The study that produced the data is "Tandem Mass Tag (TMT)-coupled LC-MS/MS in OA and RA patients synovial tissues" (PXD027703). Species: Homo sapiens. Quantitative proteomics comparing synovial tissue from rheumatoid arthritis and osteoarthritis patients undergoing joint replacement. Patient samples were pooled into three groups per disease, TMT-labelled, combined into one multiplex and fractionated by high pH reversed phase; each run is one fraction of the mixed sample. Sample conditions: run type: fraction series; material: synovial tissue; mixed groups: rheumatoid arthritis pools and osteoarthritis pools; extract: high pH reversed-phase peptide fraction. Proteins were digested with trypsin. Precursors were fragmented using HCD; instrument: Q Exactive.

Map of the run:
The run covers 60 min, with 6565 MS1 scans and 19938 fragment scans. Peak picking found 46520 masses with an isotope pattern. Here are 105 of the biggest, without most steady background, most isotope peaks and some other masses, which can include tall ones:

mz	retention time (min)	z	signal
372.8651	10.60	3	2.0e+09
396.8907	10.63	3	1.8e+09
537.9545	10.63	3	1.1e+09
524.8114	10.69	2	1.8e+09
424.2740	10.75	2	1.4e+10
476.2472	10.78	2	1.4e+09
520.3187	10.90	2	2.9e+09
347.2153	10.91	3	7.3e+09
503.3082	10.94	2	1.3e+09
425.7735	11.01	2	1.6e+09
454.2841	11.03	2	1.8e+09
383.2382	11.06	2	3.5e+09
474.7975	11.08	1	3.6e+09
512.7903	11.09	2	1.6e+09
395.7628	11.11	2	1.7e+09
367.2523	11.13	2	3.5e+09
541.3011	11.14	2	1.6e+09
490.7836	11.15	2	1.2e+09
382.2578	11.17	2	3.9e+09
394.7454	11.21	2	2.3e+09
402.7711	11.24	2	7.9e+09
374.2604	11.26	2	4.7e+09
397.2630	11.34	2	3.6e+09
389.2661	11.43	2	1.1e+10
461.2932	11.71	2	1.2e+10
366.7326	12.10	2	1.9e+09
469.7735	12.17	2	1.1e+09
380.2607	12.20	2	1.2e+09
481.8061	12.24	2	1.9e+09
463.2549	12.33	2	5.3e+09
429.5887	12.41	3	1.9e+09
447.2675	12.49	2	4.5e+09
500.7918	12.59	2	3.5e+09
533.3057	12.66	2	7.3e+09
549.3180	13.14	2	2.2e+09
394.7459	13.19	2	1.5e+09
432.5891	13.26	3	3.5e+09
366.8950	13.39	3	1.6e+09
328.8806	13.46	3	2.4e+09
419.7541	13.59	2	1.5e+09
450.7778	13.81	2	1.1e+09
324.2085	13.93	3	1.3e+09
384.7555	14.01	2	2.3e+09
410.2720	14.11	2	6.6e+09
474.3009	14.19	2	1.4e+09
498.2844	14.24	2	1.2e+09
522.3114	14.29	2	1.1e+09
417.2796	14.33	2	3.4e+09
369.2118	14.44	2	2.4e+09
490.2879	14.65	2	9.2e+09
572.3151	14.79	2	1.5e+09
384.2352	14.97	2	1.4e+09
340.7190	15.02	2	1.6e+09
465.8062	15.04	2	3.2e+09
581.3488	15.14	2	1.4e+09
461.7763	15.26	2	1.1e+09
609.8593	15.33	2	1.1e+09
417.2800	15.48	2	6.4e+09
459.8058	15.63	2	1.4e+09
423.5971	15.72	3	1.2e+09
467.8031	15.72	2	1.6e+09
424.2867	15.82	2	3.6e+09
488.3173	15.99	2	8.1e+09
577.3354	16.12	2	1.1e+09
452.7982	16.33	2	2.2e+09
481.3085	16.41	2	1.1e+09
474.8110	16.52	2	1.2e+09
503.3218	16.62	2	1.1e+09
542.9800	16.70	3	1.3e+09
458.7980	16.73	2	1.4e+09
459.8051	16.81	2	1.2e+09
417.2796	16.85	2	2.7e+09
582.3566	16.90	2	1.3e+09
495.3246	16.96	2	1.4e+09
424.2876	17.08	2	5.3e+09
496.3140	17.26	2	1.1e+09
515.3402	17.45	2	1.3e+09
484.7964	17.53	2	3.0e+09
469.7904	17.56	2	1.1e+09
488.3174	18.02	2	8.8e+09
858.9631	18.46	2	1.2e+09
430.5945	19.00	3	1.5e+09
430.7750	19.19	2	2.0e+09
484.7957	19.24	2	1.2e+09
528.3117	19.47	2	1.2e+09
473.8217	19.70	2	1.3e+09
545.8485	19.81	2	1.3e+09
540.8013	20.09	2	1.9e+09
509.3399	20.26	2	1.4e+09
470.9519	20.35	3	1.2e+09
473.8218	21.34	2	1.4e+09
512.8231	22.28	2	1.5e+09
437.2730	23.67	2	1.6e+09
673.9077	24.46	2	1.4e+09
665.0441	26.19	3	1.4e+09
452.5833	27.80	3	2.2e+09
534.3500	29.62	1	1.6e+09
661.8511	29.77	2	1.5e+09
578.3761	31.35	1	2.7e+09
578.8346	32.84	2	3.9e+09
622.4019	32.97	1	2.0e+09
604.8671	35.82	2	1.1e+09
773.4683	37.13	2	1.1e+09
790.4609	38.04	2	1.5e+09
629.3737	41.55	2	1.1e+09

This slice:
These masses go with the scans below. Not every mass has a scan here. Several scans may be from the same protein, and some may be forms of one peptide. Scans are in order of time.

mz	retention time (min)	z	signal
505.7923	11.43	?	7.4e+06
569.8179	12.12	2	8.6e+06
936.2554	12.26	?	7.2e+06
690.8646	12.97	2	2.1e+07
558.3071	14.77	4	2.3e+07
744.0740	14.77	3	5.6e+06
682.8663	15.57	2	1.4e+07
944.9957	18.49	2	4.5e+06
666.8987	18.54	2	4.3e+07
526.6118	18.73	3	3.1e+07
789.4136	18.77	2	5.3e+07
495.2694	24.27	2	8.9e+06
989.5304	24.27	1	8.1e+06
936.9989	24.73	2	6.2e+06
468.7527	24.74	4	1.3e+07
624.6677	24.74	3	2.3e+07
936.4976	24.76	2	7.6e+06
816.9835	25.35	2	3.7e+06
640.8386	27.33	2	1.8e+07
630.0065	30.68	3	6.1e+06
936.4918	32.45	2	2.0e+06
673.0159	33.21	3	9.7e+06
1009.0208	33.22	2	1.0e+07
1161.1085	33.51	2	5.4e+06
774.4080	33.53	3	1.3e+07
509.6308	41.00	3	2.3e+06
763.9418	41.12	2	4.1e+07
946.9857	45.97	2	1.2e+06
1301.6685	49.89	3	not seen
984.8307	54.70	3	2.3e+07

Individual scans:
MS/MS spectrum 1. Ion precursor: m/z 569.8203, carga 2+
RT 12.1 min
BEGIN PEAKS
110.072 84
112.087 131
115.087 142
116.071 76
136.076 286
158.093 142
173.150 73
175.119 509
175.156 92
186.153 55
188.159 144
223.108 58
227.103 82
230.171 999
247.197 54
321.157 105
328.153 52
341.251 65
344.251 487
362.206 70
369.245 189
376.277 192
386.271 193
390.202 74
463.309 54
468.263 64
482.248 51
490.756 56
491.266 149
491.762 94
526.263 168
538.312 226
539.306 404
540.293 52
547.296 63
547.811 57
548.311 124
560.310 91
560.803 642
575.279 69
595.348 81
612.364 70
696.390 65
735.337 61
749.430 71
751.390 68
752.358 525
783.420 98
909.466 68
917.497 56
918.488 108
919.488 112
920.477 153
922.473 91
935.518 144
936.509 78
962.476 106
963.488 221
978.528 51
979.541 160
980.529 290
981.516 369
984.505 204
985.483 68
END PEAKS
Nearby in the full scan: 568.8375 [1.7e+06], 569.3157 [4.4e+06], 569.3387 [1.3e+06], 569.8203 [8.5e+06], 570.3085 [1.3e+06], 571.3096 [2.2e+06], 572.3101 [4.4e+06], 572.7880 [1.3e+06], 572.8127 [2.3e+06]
Interpretation: [+229.1629]-RPETSYR via the M+1 peak
Confidence: almost certain
Other possibilities: none
Protein: Tenascin (TNC, P24821)
What each peak is:
112.087  imm R-NH3
136.076  imm Y
158.093  y1-NH3+
175.119  y1+
230.171  whole tag
321.157  y2-NH3+
328.153  y5++
386.271  b1+
526.263  y4+
560.310  precursor-H2O++
560.803  precursor-NH3++
612.364  b3+
696.390  b4-NH3+
735.337  y6-NH3+
752.358  y6+
783.420  b5-NH3+

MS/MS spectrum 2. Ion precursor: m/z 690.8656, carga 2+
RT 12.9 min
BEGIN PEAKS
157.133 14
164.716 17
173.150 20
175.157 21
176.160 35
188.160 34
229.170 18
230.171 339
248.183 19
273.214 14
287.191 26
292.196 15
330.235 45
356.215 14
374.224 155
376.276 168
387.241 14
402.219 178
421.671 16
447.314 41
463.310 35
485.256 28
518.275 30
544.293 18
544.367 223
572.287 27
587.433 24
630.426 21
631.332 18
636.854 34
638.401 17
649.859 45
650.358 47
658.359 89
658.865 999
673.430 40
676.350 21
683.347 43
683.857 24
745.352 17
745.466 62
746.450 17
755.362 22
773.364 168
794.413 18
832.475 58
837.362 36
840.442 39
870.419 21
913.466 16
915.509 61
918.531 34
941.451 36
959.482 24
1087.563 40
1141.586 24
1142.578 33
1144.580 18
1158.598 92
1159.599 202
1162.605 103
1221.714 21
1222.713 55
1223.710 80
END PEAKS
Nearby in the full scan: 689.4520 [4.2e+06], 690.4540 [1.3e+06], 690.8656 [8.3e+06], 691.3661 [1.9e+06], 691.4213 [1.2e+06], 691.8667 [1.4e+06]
Interpretation: [+229.1629]-GDM[+15.9949]SSNPAK[+229.1629]
Confidence: almost certain
Other possibilities: none
Protein: Tenascin (TNC, P24821)
What each peak is:
230.171  whole tag
287.191  b1+
374.224  a2+
376.276  y1+
402.219  b2+
447.314  y2+
485.256  b3-CH4SO+
544.367  y3+
572.287  b4-CH4SO+
658.865  precursor-CH4SO++
773.364  b6-CH4SO+
832.475  y6+
837.362  b6+
870.419  b7-CH4SO+
915.509  y7-CH4SO+
941.451  b8-CH4SO+

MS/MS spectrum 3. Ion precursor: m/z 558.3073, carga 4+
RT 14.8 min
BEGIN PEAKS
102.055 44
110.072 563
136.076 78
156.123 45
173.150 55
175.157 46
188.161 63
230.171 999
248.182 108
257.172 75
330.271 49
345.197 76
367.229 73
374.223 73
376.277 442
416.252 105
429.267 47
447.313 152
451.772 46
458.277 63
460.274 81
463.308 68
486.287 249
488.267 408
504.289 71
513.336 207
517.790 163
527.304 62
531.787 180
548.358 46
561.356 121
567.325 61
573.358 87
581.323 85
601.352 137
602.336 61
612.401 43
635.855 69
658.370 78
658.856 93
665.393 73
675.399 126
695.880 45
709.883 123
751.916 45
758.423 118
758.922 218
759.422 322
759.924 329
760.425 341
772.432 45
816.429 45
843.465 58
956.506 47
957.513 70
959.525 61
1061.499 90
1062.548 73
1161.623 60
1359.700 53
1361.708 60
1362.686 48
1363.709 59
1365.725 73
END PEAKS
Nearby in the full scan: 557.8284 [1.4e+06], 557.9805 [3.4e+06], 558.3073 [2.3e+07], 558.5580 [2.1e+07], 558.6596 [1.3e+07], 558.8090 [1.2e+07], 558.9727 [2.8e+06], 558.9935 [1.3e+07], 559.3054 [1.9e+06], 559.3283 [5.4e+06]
Interpretation: [+229.1629]-SGNLTEDDK[+229.1629]HNNAK[+229.1629]
Confidence: almost certain
Other possibilities: none
Protein: Plastin-3 (PLS3, P13797)
What each peak is:
102.055  imm E
110.072  imm H
230.171  whole tag
374.223  b2+
376.277  y1+
447.313  y2+
460.274  a3+
488.267  b3+
561.356  y3+
573.358  a4+
601.352  b4+
658.370  y4-NH3+
675.399  y4+
709.883  b9++
957.513  y13++
1061.499  b8+

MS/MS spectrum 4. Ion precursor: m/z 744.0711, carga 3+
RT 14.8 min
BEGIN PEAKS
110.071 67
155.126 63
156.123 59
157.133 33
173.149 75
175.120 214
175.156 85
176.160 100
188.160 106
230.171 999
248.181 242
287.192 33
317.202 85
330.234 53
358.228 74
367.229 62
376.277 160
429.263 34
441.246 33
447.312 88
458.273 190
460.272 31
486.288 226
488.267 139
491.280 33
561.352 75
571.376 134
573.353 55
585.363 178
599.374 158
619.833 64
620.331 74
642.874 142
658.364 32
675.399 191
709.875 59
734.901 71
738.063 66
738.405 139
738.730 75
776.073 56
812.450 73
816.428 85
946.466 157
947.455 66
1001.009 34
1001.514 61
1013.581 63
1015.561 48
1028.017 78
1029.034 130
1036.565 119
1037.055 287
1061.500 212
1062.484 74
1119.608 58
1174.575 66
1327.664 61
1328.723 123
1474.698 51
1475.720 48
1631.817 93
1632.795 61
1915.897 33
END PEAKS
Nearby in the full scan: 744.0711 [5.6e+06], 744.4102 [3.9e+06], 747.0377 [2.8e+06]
Same neutral mass as scan 3, in a different charge state and at about the same time. Recurring here: scan 3's b3+, b8+, b9++, y1+, y2+, y3+ and y4+.
Interpretation: [+229.1629]-SGNLTEDDK[+229.1629]HNNAK[+229.1629]
Confidence: almost certain
Other possibilities: none
Protein: Plastin-3 (PLS3, P13797)
What each peak is:
110.071  imm H
230.171  whole tag
317.202  b1+
376.277  y1+
447.312  y2+
460.272  a3+
488.267  b3+
561.352  y3+
585.363  y6++
642.874  y7++
658.364  y4-NH3+
675.399  y4+
709.875  b9++
738.063  precursor-H2O+++
738.405  precursor-NH3+++
812.450  y5+
946.466  b7+
1061.500  b8+

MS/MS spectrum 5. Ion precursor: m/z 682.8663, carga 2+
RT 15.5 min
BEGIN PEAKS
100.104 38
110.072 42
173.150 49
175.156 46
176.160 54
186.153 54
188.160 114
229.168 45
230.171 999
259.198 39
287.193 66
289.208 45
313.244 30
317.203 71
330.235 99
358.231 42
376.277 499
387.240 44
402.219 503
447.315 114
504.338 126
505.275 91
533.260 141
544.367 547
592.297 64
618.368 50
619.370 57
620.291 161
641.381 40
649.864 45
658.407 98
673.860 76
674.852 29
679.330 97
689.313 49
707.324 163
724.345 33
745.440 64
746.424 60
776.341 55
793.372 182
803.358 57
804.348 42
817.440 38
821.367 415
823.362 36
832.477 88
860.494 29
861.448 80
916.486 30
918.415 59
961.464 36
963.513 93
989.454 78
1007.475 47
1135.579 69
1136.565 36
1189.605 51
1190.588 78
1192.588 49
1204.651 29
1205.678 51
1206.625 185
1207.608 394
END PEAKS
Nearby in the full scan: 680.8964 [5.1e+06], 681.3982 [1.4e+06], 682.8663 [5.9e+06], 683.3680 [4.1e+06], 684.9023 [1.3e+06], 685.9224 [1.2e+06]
Relative to scan 2, the neutral mass is about 16.00 Da lighter. Shared peaks include scan 2's b1+, b2+, y1+, y2+, y3+ and y6+. Shifted by that mass: scan 2's b6+ to 821.367.
Interpretation: [+229.1629]-GDMSSNPAK[+229.1629]
Confidence: almost certain
Other possibilities: none
Protein: Tenascin (TNC, P24821)
What each peak is:
230.171  whole tag
259.198  a1+
287.193  b1+
376.277  y1+
402.219  b2+
447.315  y2+
533.260  b3+
544.367  y3+
592.297  a4+
620.291  b4+
641.381  y4-NH3+
658.407  y4+
673.860  precursor-H2O++
679.330  a5+
689.313  b5-H2O+
707.324  b5+
745.440  y5+
793.372  a6+
803.358  b6-H2O+
804.348  b6-NH3+
821.367  b6+
832.477  y6+
918.415  b7+
961.464  a8+
963.513  y7+
989.454  b8+

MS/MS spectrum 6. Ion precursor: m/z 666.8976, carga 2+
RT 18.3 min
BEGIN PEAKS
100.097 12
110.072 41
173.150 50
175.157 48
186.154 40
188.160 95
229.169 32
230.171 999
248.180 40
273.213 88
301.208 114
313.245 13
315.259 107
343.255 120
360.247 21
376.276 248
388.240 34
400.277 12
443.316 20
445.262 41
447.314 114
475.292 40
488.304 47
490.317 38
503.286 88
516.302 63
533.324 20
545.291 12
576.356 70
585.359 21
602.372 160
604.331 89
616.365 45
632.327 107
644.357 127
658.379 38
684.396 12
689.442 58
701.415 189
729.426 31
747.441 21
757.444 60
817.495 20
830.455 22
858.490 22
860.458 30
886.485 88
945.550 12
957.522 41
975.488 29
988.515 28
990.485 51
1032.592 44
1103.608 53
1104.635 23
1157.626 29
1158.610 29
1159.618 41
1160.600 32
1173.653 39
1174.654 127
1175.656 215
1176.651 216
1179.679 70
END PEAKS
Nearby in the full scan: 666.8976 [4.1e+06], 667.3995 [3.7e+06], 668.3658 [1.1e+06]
Interpretation: [+229.1629]-ASGAQLEAK[+229.1629]
Confidence: almost certain
Other possibilities: none
Protein: Voltage-gated monoatomic cation channel TMEM109 (TMEM109, Q9BVC6)
What each peak is:
230.171  whole tag
273.213  a1+
301.208  b1+
360.247  a2+
376.276  y1+
388.240  b2+
445.262  b3+
447.314  y2+
488.304  a4+
516.302  b4+
576.356  y3+
616.365  a5+
644.357  b5+
689.442  y4+
757.444  b6+
817.495  y5+
858.490  a7+
886.485  b7+
945.550  y7+
957.522  b8+
1032.592  y8+

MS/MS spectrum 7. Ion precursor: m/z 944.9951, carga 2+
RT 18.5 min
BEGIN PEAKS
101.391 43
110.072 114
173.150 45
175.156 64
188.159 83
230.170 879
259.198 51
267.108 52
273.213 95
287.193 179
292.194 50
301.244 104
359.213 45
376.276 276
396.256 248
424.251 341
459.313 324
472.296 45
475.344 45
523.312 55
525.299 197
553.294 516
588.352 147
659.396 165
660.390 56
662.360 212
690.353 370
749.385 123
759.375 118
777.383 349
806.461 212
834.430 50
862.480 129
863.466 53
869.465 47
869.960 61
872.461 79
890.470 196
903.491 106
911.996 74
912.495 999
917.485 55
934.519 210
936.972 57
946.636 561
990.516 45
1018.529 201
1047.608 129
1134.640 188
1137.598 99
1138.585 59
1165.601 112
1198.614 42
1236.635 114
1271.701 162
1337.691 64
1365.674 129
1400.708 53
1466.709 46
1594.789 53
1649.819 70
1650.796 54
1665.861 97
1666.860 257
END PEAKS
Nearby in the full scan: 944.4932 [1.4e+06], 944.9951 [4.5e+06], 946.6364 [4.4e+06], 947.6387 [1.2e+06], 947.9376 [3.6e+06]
Interpretation: [+229.1629]-GHEHSIQFAEM[+15.9949]K[+229.1629] via the M+1 peak
Confidence: almost certain
Other possibilities: none
Protein: Tenascin (TNC, P24821)
What each peak is:
110.072  imm H
230.170  whole tag
259.198  a1+
287.193  b1+
376.276  y1+
396.256  a2+
424.251  b2+
459.313  y2-CH4SO+
523.312  y2+
525.299  a3+
553.294  b3+
659.396  y4-CH4SO+
662.360  a4+
690.353  b4+
759.375  b5-H2O+
777.383  b5+
806.461  y5-CH4SO+
862.480  a6+
872.461  b6-H2O+
890.470  b6+
912.495  precursor-CH4SO++
934.519  y6-CH4SO+
1018.529  b7+
1047.608  y7-CH4SO+
1134.640  y8-CH4SO+
1137.598  a8+
1165.601  b8+
1236.635  b9+
1271.701  y9-CH4SO+
1337.691  a10+
1365.674  b10+

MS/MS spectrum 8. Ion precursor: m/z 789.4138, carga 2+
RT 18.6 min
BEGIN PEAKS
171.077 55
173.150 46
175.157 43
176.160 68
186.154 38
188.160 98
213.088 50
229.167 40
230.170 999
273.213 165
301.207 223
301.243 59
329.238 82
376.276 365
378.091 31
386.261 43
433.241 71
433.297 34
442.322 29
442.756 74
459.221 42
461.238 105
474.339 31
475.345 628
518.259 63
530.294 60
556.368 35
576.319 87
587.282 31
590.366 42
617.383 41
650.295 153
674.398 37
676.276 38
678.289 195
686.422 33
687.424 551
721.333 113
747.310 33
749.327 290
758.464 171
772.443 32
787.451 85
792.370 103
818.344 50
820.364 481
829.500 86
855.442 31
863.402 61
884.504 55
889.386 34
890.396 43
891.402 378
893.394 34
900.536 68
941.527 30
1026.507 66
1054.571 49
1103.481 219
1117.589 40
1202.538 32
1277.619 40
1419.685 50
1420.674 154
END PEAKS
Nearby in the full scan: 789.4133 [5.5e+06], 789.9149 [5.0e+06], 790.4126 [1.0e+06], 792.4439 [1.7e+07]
Interpretation: [+229.1629]-AC[+57.0215]GC[+57.0215]AAAPDVK[+229.1629]
Confidence: almost certain
Other possibilities: none
Protein: Tenascin (TNC, P24821)
What each peak is:
213.088  int PD
230.170  whole tag
273.213  a1+
301.207  b1+
376.276  y1+
378.091  int C[+57.0215]GC[+57.0215]
433.241  a2+
461.238  b2+
475.345  y2+
518.259  b3+
590.366  y3+
650.295  a4+
678.289  b4+
687.424  y4+
721.333  a5+
749.327  b5+
758.464  y5+
792.370  a6+
820.364  b6+
829.500  y6+
863.402  a7+
891.402  b7+
900.536  y7+
1103.481  b9+
1117.589  y9+
1277.619  y10+

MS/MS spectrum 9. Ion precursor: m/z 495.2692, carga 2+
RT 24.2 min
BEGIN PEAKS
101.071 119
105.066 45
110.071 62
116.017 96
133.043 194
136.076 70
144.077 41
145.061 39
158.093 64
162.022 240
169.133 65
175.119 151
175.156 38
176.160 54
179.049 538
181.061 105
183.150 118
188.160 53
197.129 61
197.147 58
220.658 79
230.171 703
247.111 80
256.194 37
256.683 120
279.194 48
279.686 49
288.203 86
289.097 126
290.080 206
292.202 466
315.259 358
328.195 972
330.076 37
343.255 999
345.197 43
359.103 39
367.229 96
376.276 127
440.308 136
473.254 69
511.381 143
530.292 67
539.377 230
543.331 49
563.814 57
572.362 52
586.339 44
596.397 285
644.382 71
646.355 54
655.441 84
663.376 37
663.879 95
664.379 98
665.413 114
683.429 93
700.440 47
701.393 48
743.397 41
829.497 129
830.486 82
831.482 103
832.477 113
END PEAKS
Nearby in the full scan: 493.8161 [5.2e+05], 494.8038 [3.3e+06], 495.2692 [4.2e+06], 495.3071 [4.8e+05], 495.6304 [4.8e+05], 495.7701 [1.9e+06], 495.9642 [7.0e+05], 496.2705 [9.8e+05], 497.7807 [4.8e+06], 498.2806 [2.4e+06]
Interpretation: [+229.1629]-LPVGSQC[+57.0215]
Confidence: almost certain
Other possibilities: none
Protein: Tenascin (TNC, P24821)
What each peak is:
101.071  imm Q
133.043  imm C(cam)
179.049  y1+
230.171  whole tag
289.097  y2-H2O+
290.080  y2-NH3+
315.259  a1+
343.255  b1+
440.308  b2+
511.381  a3+
539.377  b3+
596.397  b4+
665.413  b5-H2O+
683.429  b5+

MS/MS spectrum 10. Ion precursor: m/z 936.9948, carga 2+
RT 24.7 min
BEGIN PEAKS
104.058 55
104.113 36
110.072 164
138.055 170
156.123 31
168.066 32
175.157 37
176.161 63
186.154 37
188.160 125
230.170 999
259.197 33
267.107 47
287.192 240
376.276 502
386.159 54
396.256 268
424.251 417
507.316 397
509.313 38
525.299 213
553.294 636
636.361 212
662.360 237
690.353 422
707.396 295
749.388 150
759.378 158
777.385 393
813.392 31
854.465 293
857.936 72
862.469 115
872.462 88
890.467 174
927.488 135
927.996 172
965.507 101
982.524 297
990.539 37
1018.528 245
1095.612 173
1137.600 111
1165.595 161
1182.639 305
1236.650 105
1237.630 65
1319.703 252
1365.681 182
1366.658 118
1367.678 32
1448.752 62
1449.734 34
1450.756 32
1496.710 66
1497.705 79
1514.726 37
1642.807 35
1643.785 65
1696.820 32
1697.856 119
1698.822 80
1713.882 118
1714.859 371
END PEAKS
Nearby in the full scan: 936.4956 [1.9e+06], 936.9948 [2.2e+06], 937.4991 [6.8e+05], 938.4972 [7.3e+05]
Interpretation: [+229.1629]-GHEHSIQFAEMK[+229.1629] via the M+1 peak
Confidence: almost certain
Other possibilities: none
Protein: Tenascin (TNC, P24821)
What each peak is:
110.072  imm H
230.170  whole tag
259.197  a1+
267.107  int HE
287.192  b1+
376.276  y1+
396.256  a2+
424.251  b2+
507.316  y2+
525.299  a3+
553.294  b3+
636.361  y3+
662.360  a4+
690.353  b4+
707.396  y4+
749.388  a5+
759.378  b5-H2O+
777.385  b5+
854.465  y5+
862.469  a6+
872.462  b6-H2O+
890.467  b6+
927.488  precursor-H2O++
927.996  precursor-H2O++ 13C
982.524  y6+
990.539  a7+
1018.528  b7+
1095.612  y7+
1137.600  a8+
1165.595  b8+
1182.639  y8+
1319.703  y9+
1365.681  b10+
1448.752  y10+
1496.710  b11+
1497.705  b11+ 13C

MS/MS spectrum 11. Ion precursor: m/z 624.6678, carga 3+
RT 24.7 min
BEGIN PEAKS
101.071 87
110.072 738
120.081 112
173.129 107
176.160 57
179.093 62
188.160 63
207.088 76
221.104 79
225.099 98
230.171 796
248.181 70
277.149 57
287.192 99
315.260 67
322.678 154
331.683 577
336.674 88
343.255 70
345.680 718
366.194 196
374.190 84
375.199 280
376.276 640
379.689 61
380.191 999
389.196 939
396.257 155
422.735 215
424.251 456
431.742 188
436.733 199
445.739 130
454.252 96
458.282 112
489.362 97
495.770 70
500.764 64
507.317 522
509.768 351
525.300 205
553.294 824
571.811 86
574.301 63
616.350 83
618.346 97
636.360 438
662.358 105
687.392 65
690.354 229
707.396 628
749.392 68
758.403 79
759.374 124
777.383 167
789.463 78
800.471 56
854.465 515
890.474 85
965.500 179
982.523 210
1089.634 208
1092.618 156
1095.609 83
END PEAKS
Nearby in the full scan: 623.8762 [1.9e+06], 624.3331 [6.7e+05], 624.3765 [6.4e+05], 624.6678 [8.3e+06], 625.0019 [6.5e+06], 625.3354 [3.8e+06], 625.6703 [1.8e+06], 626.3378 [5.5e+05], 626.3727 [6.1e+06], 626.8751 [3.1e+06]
Interpretation: [+229.1629]-GHEHSIQFAEMK[+229.1629]
Confidence: almost certain
Other possibilities: none
Protein: Tenascin (TNC, P24821)
What each peak is:
101.071  imm Q
110.072  imm H
120.081  imm F
207.088  int HS-H2O
225.099  int HS
230.171  whole tag
277.149  b3++
287.192  b1+
336.674  b4-H2O++
345.680  b4++
376.276  y1+
380.191  b5-H2O++
389.196  b5++
396.257  a2+
424.251  b2+
436.733  b6-H2O++
445.739  b6++
500.764  b7-H2O++
507.317  y2+
509.768  b7++
525.300  a3+
553.294  b3+
574.301  b8-H2O++
618.346  y3-H2O+
636.360  y3+
662.358  a4+
690.354  b4+
707.396  y4+
749.392  a5+
759.374  b5-H2O+
777.383  b5+
854.465  y5+
890.474  b6+
965.500  y6-NH3+
982.523  y6+
1095.609  y7+

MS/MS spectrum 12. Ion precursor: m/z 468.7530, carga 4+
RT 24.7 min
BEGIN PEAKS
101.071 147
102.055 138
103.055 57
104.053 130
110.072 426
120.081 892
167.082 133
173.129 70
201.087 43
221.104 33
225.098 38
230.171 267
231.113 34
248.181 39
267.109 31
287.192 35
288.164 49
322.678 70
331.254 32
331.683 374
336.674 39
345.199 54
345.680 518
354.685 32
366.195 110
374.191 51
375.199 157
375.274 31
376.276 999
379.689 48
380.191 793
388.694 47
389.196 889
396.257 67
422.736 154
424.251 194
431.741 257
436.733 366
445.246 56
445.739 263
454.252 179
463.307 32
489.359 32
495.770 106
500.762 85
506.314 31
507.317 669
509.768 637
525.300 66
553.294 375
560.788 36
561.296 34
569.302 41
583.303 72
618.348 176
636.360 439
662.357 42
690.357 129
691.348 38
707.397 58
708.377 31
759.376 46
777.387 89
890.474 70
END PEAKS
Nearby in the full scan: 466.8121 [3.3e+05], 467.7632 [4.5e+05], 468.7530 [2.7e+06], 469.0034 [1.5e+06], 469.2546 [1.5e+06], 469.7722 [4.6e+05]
The same neutral mass as scan 11, at another charge and at about the same time. Shared peaks include that scan's b5++, b6+, b6++, b7++, y1+, y2+, y3+ and y4+.
Interpretation: [+229.1629]-GHEHSIQFAEMK[+229.1629]
Confidence: almost certain
Other possibilities: none
Protein: Tenascin (TNC, P24821)
What each peak is:
101.071  imm Q
102.055  imm E
104.053  imm M
110.072  imm H
120.081  imm F
201.087  int AE
225.098  int HS
230.171  whole tag
267.109  int HE
287.192  b1+
336.674  b4-H2O++
345.199  y4-H2O++
345.680  b4++
376.276  y1+
380.191  b5-H2O++
389.196  b5++
396.257  a2+
424.251  b2+
436.733  b6-H2O++
445.739  b6++
500.762  b7-H2O++
507.317  y2+
509.768  b7++
525.300  a3+
553.294  b3+
583.303  b8++
618.348  y3-H2O+
636.360  y3+
662.357  a4+
690.357  b4+
707.397  y4+
759.376  b5-H2O+
777.387  b5+
890.474  b6+

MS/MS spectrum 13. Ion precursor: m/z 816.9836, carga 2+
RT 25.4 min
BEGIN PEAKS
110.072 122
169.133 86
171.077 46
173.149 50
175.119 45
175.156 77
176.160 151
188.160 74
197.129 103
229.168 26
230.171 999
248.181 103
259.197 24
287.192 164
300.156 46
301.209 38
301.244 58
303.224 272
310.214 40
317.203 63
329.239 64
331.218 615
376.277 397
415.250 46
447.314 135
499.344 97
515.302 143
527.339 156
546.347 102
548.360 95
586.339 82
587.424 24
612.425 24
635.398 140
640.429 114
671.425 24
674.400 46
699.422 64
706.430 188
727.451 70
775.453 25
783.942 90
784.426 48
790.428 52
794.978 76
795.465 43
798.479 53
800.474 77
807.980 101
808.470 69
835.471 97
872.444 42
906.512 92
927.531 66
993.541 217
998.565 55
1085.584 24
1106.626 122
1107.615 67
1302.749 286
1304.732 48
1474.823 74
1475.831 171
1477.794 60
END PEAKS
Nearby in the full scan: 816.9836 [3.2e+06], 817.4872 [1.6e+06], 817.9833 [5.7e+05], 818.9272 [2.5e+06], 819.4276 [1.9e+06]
Interpretation: [+229.1629]-TPVLSAEASTAK[+229.1629]
Confidence: almost certain
Other possibilities: none
Protein: Tenascin (TNC, P24821)
What each peak is:
169.133  int PV-CO
197.129  int PV
230.171  whole tag
303.224  a1+
310.214  int PVL
331.218  b1+
376.277  y1+
447.314  y2+
499.344  a3+
527.339  b3+
548.360  y3+
612.425  a4+
635.398  y4+
640.429  b4+
706.430  y5+
727.451  b5+
798.479  b6+
807.980  precursor-H2O++
808.470  precursor-NH3++
835.471  y6+
906.512  y7+
927.531  b7+
993.541  y8+
998.565  b8+
1106.626  y9+
1302.749  y11+

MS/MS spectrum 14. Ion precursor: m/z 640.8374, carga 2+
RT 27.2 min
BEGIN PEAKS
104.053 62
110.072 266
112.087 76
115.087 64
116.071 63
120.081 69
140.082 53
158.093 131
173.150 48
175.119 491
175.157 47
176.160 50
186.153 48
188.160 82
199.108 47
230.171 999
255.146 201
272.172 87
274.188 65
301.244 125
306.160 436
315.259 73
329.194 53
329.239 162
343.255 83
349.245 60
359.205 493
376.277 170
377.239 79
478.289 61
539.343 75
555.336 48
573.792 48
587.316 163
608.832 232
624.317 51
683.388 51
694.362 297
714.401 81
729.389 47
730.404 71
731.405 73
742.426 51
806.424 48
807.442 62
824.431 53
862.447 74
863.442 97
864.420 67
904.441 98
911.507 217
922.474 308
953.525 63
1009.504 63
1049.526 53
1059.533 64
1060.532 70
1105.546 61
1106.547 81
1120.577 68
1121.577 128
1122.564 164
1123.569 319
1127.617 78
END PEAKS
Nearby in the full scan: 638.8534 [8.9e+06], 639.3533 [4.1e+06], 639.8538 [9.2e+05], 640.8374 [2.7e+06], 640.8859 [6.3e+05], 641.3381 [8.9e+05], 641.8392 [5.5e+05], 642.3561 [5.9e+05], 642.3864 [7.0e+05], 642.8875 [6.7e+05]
Interpretation: [+229.1629]-FTTDLDSPR
Confidence: almost certain
Other possibilities: none
Protein: Tenascin (TNC, P24821)
What each peak is:
112.087  imm R-NH3
120.081  imm F
158.093  y1-NH3+
175.119  y1+
230.171  whole tag
255.146  y2-NH3+
272.172  y2+
349.245  a1+
359.205  y3+
377.239  b1+
478.289  b2+
587.316  y5+
694.362  b4+
807.442  b5+
904.441  y8+
922.474  b6+
1009.504  b7+

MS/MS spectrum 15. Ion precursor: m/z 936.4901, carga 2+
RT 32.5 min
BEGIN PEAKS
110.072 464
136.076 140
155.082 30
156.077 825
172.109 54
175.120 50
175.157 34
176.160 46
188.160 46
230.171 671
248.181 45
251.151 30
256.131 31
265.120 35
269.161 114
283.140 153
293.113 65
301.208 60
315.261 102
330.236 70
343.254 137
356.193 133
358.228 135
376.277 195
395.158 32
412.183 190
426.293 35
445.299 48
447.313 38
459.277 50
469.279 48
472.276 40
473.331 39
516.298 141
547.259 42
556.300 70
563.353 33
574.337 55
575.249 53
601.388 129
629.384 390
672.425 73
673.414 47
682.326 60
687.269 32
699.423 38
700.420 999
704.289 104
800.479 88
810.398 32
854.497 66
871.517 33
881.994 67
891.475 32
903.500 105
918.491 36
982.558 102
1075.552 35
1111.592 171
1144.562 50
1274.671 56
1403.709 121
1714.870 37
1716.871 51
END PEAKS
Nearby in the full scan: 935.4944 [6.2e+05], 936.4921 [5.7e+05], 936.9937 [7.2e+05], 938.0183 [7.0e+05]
Interpretation: [+229.1629]-QTGLAPGQEYEISLH
Confidence: almost certain
Other possibilities: none
Protein: Tenascin (TNC, P24821)
What each peak is:
110.072  imm H
136.076  imm Y
155.082  int PG
156.077  y1+
230.171  whole tag
251.151  y2-H2O+
265.120  int EY-CO
269.161  y2+
283.140  int PGQ
293.113  int EY
330.236  a1+
356.193  y3+
358.228  b1+
412.183  int PGQE
459.277  b2+
469.279  y4+
516.298  b3+
575.249  int PGQEY
601.388  a4+
629.384  b4+
672.425  a5+
700.420  b5+
704.289  int PGQEYE
854.497  b7+
982.558  b8+
1111.592  b9+
1274.671  b10+
1403.709  b11+

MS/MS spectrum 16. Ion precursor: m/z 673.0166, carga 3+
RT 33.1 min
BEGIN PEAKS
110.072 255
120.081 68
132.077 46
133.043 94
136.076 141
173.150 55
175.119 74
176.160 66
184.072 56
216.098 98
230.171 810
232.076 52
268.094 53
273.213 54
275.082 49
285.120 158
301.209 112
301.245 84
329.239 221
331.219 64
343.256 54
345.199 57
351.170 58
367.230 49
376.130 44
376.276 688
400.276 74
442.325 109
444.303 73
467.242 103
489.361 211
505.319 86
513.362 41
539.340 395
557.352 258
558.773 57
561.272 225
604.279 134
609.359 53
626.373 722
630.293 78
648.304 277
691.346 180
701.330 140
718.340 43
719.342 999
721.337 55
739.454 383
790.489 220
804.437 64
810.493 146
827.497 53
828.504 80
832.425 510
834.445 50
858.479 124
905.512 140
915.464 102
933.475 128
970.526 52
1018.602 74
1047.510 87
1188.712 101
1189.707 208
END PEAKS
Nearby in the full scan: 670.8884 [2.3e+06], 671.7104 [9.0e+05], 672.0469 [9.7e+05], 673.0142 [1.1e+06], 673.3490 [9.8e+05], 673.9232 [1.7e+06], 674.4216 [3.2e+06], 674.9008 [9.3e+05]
Interpretation: [+229.1629]-DTDSAITNC[+57.0215]ALSYK[+229.1629]
Confidence: almost certain
Other possibilities: none
Protein: Tenascin (TNC, P24821)
What each peak is:
133.043  imm C(cam)
136.076  imm Y
216.098  int TN
230.171  whole tag
232.076  int C[+57.0215]A
275.082  int NC[+57.0215]
345.199  b1+
376.130  int TNC[+57.0215]
376.276  y1+
539.340  y2+
561.272  b3+
626.373  y3+
630.293  b4-H2O+
648.304  b4+
691.346  a5+
701.330  b5-H2O+
719.342  b5+
739.454  y4+
810.493  y5+
832.425  b6+
915.464  b7-H2O+
933.475  b7+
970.526  y6+
1047.510  b8+

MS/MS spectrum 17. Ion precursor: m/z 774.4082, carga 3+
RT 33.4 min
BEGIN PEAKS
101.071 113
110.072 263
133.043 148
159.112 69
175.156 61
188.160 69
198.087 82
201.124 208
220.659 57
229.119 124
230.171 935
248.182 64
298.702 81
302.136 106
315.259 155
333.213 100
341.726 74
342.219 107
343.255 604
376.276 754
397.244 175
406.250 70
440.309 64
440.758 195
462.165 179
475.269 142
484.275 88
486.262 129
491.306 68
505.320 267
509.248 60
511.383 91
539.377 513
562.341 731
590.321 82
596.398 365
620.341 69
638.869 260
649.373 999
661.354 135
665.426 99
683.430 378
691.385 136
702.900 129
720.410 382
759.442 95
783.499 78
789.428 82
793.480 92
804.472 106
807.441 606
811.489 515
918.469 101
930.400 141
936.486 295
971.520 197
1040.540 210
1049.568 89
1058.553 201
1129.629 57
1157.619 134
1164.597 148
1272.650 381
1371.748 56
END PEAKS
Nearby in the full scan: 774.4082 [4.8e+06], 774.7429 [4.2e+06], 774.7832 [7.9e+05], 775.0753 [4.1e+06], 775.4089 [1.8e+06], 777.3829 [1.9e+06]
Relative to scan 9, this peptide measures about 1331.68 Da heavier. Shared peaks include that scan's b1+, b2+, b3+, b4+ and b5+.
Interpretation: [+229.1629]-LPVGSQC[+57.0215]SVDLESASGEK[+229.1629]
Confidence: almost certain
Other possibilities: none
Protein: Tenascin (TNC, P24821)
What each peak is:
101.071  imm Q
133.043  imm C(cam)
201.124  int DL-CO
229.119  int DL
230.171  whole tag
302.136  int SVD
315.259  a1+
343.255  b1+
376.276  y1+
440.309  b2+
462.165  int C[+57.0215]SVD
505.320  y2+
511.383  a3+
539.377  b3+
562.341  y3+
596.398  b4+
649.373  y4+
665.426  b5-H2O+
683.430  b5+
720.410  y5+
783.499  a6+
789.428  y6-H2O+
793.480  b6-H2O+
807.441  y6+
811.489  b6+
918.469  y7-H2O+
936.486  y7+
971.520  b7+
1040.540  b8-H2O+
1049.568  y8+
1058.553  b8+
1129.629  a9+
1157.619  b9+
1164.597  y9+
1272.650  b10+

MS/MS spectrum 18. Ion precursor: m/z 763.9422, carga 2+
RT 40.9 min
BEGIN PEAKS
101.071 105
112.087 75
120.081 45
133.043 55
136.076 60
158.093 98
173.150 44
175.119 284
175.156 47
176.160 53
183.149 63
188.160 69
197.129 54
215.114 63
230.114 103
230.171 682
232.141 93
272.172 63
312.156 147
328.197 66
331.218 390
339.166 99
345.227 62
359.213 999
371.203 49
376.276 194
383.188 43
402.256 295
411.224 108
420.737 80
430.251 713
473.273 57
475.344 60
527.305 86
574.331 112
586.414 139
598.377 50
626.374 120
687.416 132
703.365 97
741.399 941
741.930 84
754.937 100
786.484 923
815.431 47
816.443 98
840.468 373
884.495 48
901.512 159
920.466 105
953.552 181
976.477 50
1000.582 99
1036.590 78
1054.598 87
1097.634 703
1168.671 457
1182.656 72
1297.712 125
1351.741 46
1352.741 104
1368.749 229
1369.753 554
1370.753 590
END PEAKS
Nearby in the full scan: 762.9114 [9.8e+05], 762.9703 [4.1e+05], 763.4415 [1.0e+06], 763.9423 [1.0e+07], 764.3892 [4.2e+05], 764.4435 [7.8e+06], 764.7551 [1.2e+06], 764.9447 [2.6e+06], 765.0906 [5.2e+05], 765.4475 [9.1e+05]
Interpretation: [+229.1629]-EAPVDVLTQIGR
Confidence: almost certain
Other possibilities: none
Protein: Voltage-gated monoatomic cation channel TMEM109 (TMEM109, Q9BVC6)
What each peak is:
101.071  imm Q
112.087  imm R-NH3
158.093  y1-NH3+
175.119  y1+
197.129  int PV
215.114  y2-NH3+
230.114  int TQ
230.171  whole tag
232.141  y2+
312.156  int PVD
328.197  y3-NH3+
331.218  a1+
345.227  y3+
359.213  b1+
402.256  a2+
411.224  int PVDV
430.251  b2+
527.305  b3+
574.331  y5+
598.377  a4+
626.374  b4+
687.416  y6+
741.399  b5+
754.937  precursor-H2O++
786.484  y7+
840.468  b6+
901.512  y8+
953.552  b7+
1000.582  y9+
1036.590  b8-H2O+
1054.598  b8+
1097.634  y10+
1168.671  y11+
1182.656  b9+

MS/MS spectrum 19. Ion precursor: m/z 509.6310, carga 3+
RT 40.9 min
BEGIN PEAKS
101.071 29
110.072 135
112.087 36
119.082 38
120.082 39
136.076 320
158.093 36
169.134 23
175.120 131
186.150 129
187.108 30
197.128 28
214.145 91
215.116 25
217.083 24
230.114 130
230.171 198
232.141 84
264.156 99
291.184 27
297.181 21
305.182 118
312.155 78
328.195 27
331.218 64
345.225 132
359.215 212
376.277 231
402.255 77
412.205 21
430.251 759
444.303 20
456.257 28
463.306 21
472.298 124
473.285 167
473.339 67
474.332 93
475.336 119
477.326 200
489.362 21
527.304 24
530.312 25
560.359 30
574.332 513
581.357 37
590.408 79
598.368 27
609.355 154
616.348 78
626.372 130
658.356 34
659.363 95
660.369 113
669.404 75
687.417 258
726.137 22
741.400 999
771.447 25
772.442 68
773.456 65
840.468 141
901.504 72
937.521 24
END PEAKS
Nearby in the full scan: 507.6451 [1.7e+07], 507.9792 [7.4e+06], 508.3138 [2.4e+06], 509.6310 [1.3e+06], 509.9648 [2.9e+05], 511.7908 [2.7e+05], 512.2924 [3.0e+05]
The same neutral mass as scan 18, at another charge and at about the same time. Shared peaks include scan 18's b5+, b6+, y1+, y2+, y3+, y5+, y6+ and y8+.
Interpretation: [+229.1629]-EAPVDVLTQIGR
Confidence: almost certain
Other possibilities: none
Protein: Voltage-gated monoatomic cation channel TMEM109 (TMEM109, Q9BVC6)
What each peak is:
101.071  imm Q
112.087  imm R-NH3
158.093  y1-NH3+
169.134  int PV-CO
175.120  y1+
197.128  int PV
215.116  y2-NH3+
230.114  int TQ
230.171  whole tag
232.141  y2+
312.155  int PVD
328.195  y3-NH3+
331.218  a1+
345.225  y3+
359.215  b1+
402.255  a2+
430.251  b2+
456.257  y4-NH3+
473.285  y4+
527.304  b3+
574.332  y5+
626.372  b4+
669.404  y6-H2O+
687.417  y6+
741.400  b5+
840.468  b6+
901.504  y8+

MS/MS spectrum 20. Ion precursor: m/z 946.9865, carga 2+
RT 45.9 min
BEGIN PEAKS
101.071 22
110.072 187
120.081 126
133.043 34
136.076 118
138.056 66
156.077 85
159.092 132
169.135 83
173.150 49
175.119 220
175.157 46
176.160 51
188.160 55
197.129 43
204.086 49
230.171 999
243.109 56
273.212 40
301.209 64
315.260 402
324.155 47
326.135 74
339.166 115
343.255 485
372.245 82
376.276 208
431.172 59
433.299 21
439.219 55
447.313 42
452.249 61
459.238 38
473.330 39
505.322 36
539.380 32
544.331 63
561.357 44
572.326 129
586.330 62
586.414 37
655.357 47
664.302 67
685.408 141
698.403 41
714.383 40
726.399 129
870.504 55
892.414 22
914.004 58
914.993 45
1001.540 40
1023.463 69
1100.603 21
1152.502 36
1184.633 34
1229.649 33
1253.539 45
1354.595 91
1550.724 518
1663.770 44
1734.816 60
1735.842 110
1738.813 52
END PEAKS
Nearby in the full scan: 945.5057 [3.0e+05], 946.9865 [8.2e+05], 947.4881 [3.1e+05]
Interpretation: [+229.1629]-LPVTTEMVEC[+57.0215]SLER
Confidence: almost certain
Other possibilities: none
Protein: Polyunsaturated fatty acid 5-lipoxygenase (ALOX5, P09917)
What each peak is:
133.043  imm C(cam)
175.119  y1+
230.171  whole tag
315.260  a1+
343.255  b1+
539.380  b3+
664.302  y5+
870.504  b6+
892.414  y7+
1001.540  b7+
1023.463  y8+
1100.603  b8+
1152.502  y9+
1229.649  b9+
1253.539  y10+
1354.595  y11+
1550.724  y13+

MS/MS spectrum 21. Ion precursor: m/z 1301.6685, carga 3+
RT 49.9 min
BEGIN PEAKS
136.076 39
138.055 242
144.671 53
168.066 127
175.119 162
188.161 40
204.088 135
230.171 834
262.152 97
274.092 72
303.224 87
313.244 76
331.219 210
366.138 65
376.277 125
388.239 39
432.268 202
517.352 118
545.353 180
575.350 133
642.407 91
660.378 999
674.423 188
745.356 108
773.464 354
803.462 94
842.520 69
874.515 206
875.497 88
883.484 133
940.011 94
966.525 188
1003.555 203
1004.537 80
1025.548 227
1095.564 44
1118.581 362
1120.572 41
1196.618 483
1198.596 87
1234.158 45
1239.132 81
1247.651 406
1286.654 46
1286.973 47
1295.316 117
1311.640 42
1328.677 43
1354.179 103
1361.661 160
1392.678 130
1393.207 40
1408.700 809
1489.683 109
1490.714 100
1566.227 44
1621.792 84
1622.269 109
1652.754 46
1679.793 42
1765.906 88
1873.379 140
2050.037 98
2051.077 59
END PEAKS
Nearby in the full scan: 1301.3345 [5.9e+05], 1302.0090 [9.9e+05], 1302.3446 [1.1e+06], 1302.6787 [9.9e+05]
Interpretation: [+229.1629]-TTIDLTEDENQYSIGN[+0.9840]LK[+229.1629]PDTEYEVSLISR
Confidence: more likely than not
Other possibilities: [+229.1629]-TTIDLTEDENQ[+0.9840]YSIGNLK[+229.1629]PDTEYEVSLISR, less likely; [+229.1629]-TTIDLTEDEN[+0.9840]QYSIGNLK[+229.1629]PDTEYEVSLISR, less likely
Too few site-determining ions to place the modification firmly.
Protein: Tenascin (TNC, P24821)
What each peak is for the leading candidate:
136.076  imm Y
175.119  y1+
230.171  whole tag
262.152  y2+
303.224  a1+
331.219  b1+
432.268  b2+
517.352  a3+
545.353  b3+
575.350  y5+
660.378  b4+
674.423  y6+
773.464  b5+
803.462  y7+
874.515  b6+
883.484  y13++
940.011  y14++
966.525  y8+
1003.555  b7+
1095.564  y9+
1118.581  b8+
1196.618  y10+
1239.132  b18-H2O++
1311.640  y11+
1328.677  y21++
1354.179  b20++
1361.661  b10+
1393.207  y22++
1408.700  y12+
1652.754  b12+
1679.793  y27++
2051.077  y16+

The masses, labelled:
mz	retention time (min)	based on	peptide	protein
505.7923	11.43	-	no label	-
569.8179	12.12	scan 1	[+229.1629]-RPETSYR via the M+1 peak	TNC
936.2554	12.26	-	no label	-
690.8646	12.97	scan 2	[+229.1629]-GDM[+15.9949]SSNPAK[+229.1629]	TNC
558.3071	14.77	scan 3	[+229.1629]-SGNLTEDDK[+229.1629]HNNAK[+229.1629]	PLS3
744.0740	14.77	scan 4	[+229.1629]-SGNLTEDDK[+229.1629]HNNAK[+229.1629]	PLS3
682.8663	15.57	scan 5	[+229.1629]-GDMSSNPAK[+229.1629]	TNC
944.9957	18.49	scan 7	[+229.1629]-GHEHSIQFAEM[+15.9949]K[+229.1629] via the M+1 peak	TNC
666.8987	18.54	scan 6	[+229.1629]-ASGAQLEAK[+229.1629]	TMEM109
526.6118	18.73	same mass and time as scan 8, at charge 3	[+229.1629]-AC[+57.0215]GC[+57.0215]AAAPDVK[+229.1629]	TNC
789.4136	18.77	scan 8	[+229.1629]-AC[+57.0215]GC[+57.0215]AAAPDVK[+229.1629]	TNC
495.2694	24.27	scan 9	[+229.1629]-LPVGSQC[+57.0215]	TNC
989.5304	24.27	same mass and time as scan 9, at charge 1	[+229.1629]-LPVGSQC[+57.0215]	TNC
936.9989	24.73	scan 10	[+229.1629]-GHEHSIQFAEMK[+229.1629] via the M+1 peak	TNC
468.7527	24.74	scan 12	[+229.1629]-GHEHSIQFAEMK[+229.1629]	TNC
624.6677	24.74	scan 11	[+229.1629]-GHEHSIQFAEMK[+229.1629]	TNC
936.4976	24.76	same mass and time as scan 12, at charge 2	[+229.1629]-GHEHSIQFAEMK[+229.1629]	TNC
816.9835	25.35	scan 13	[+229.1629]-TPVLSAEASTAK[+229.1629]	TNC
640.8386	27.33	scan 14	[+229.1629]-FTTDLDSPR	TNC
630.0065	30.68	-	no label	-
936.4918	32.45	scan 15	[+229.1629]-QTGLAPGQEYEISLH	TNC
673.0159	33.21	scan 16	[+229.1629]-DTDSAITNC[+57.0215]ALSYK[+229.1629]	TNC
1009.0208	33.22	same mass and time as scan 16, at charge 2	[+229.1629]-DTDSAITNC[+57.0215]ALSYK[+229.1629]	TNC
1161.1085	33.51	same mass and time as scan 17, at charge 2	[+229.1629]-LPVGSQC[+57.0215]SVDLESASGEK[+229.1629]	TNC
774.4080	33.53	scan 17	[+229.1629]-LPVGSQC[+57.0215]SVDLESASGEK[+229.1629]	TNC
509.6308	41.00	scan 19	[+229.1629]-EAPVDVLTQIGR	TMEM109
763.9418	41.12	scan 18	[+229.1629]-EAPVDVLTQIGR	TMEM109
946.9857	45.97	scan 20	[+229.1629]-LPVTTEMVEC[+57.0215]SLER	ALOX5
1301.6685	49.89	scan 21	[+229.1629]-TTIDLTEDENQYSIGN[+0.9840]LK[+229.1629]PDTEYEVSLISR (site uncertain)	TNC
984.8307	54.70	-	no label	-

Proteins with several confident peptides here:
- Scans 1, 2, 5, 7, 8, 9, 10, 11, 12, 13, 14, 15, 16, 17 and 21: 11 peptides of Tenascin (TNC, P24821). These scans cover residues 58-75, 110-120, 763-784, 847-876, 878-886, 1426-1437, 1883-1891, 2128-2141 and 2174-2185 of its 2201 residues.
- Scans 6, 18 and 19: 2 peptides of Voltage-gated monoatomic cation channel TMEM109 (TMEM109, Q9BVC6). These scans cover residues 48-59 and 207-215 of its 243 residues.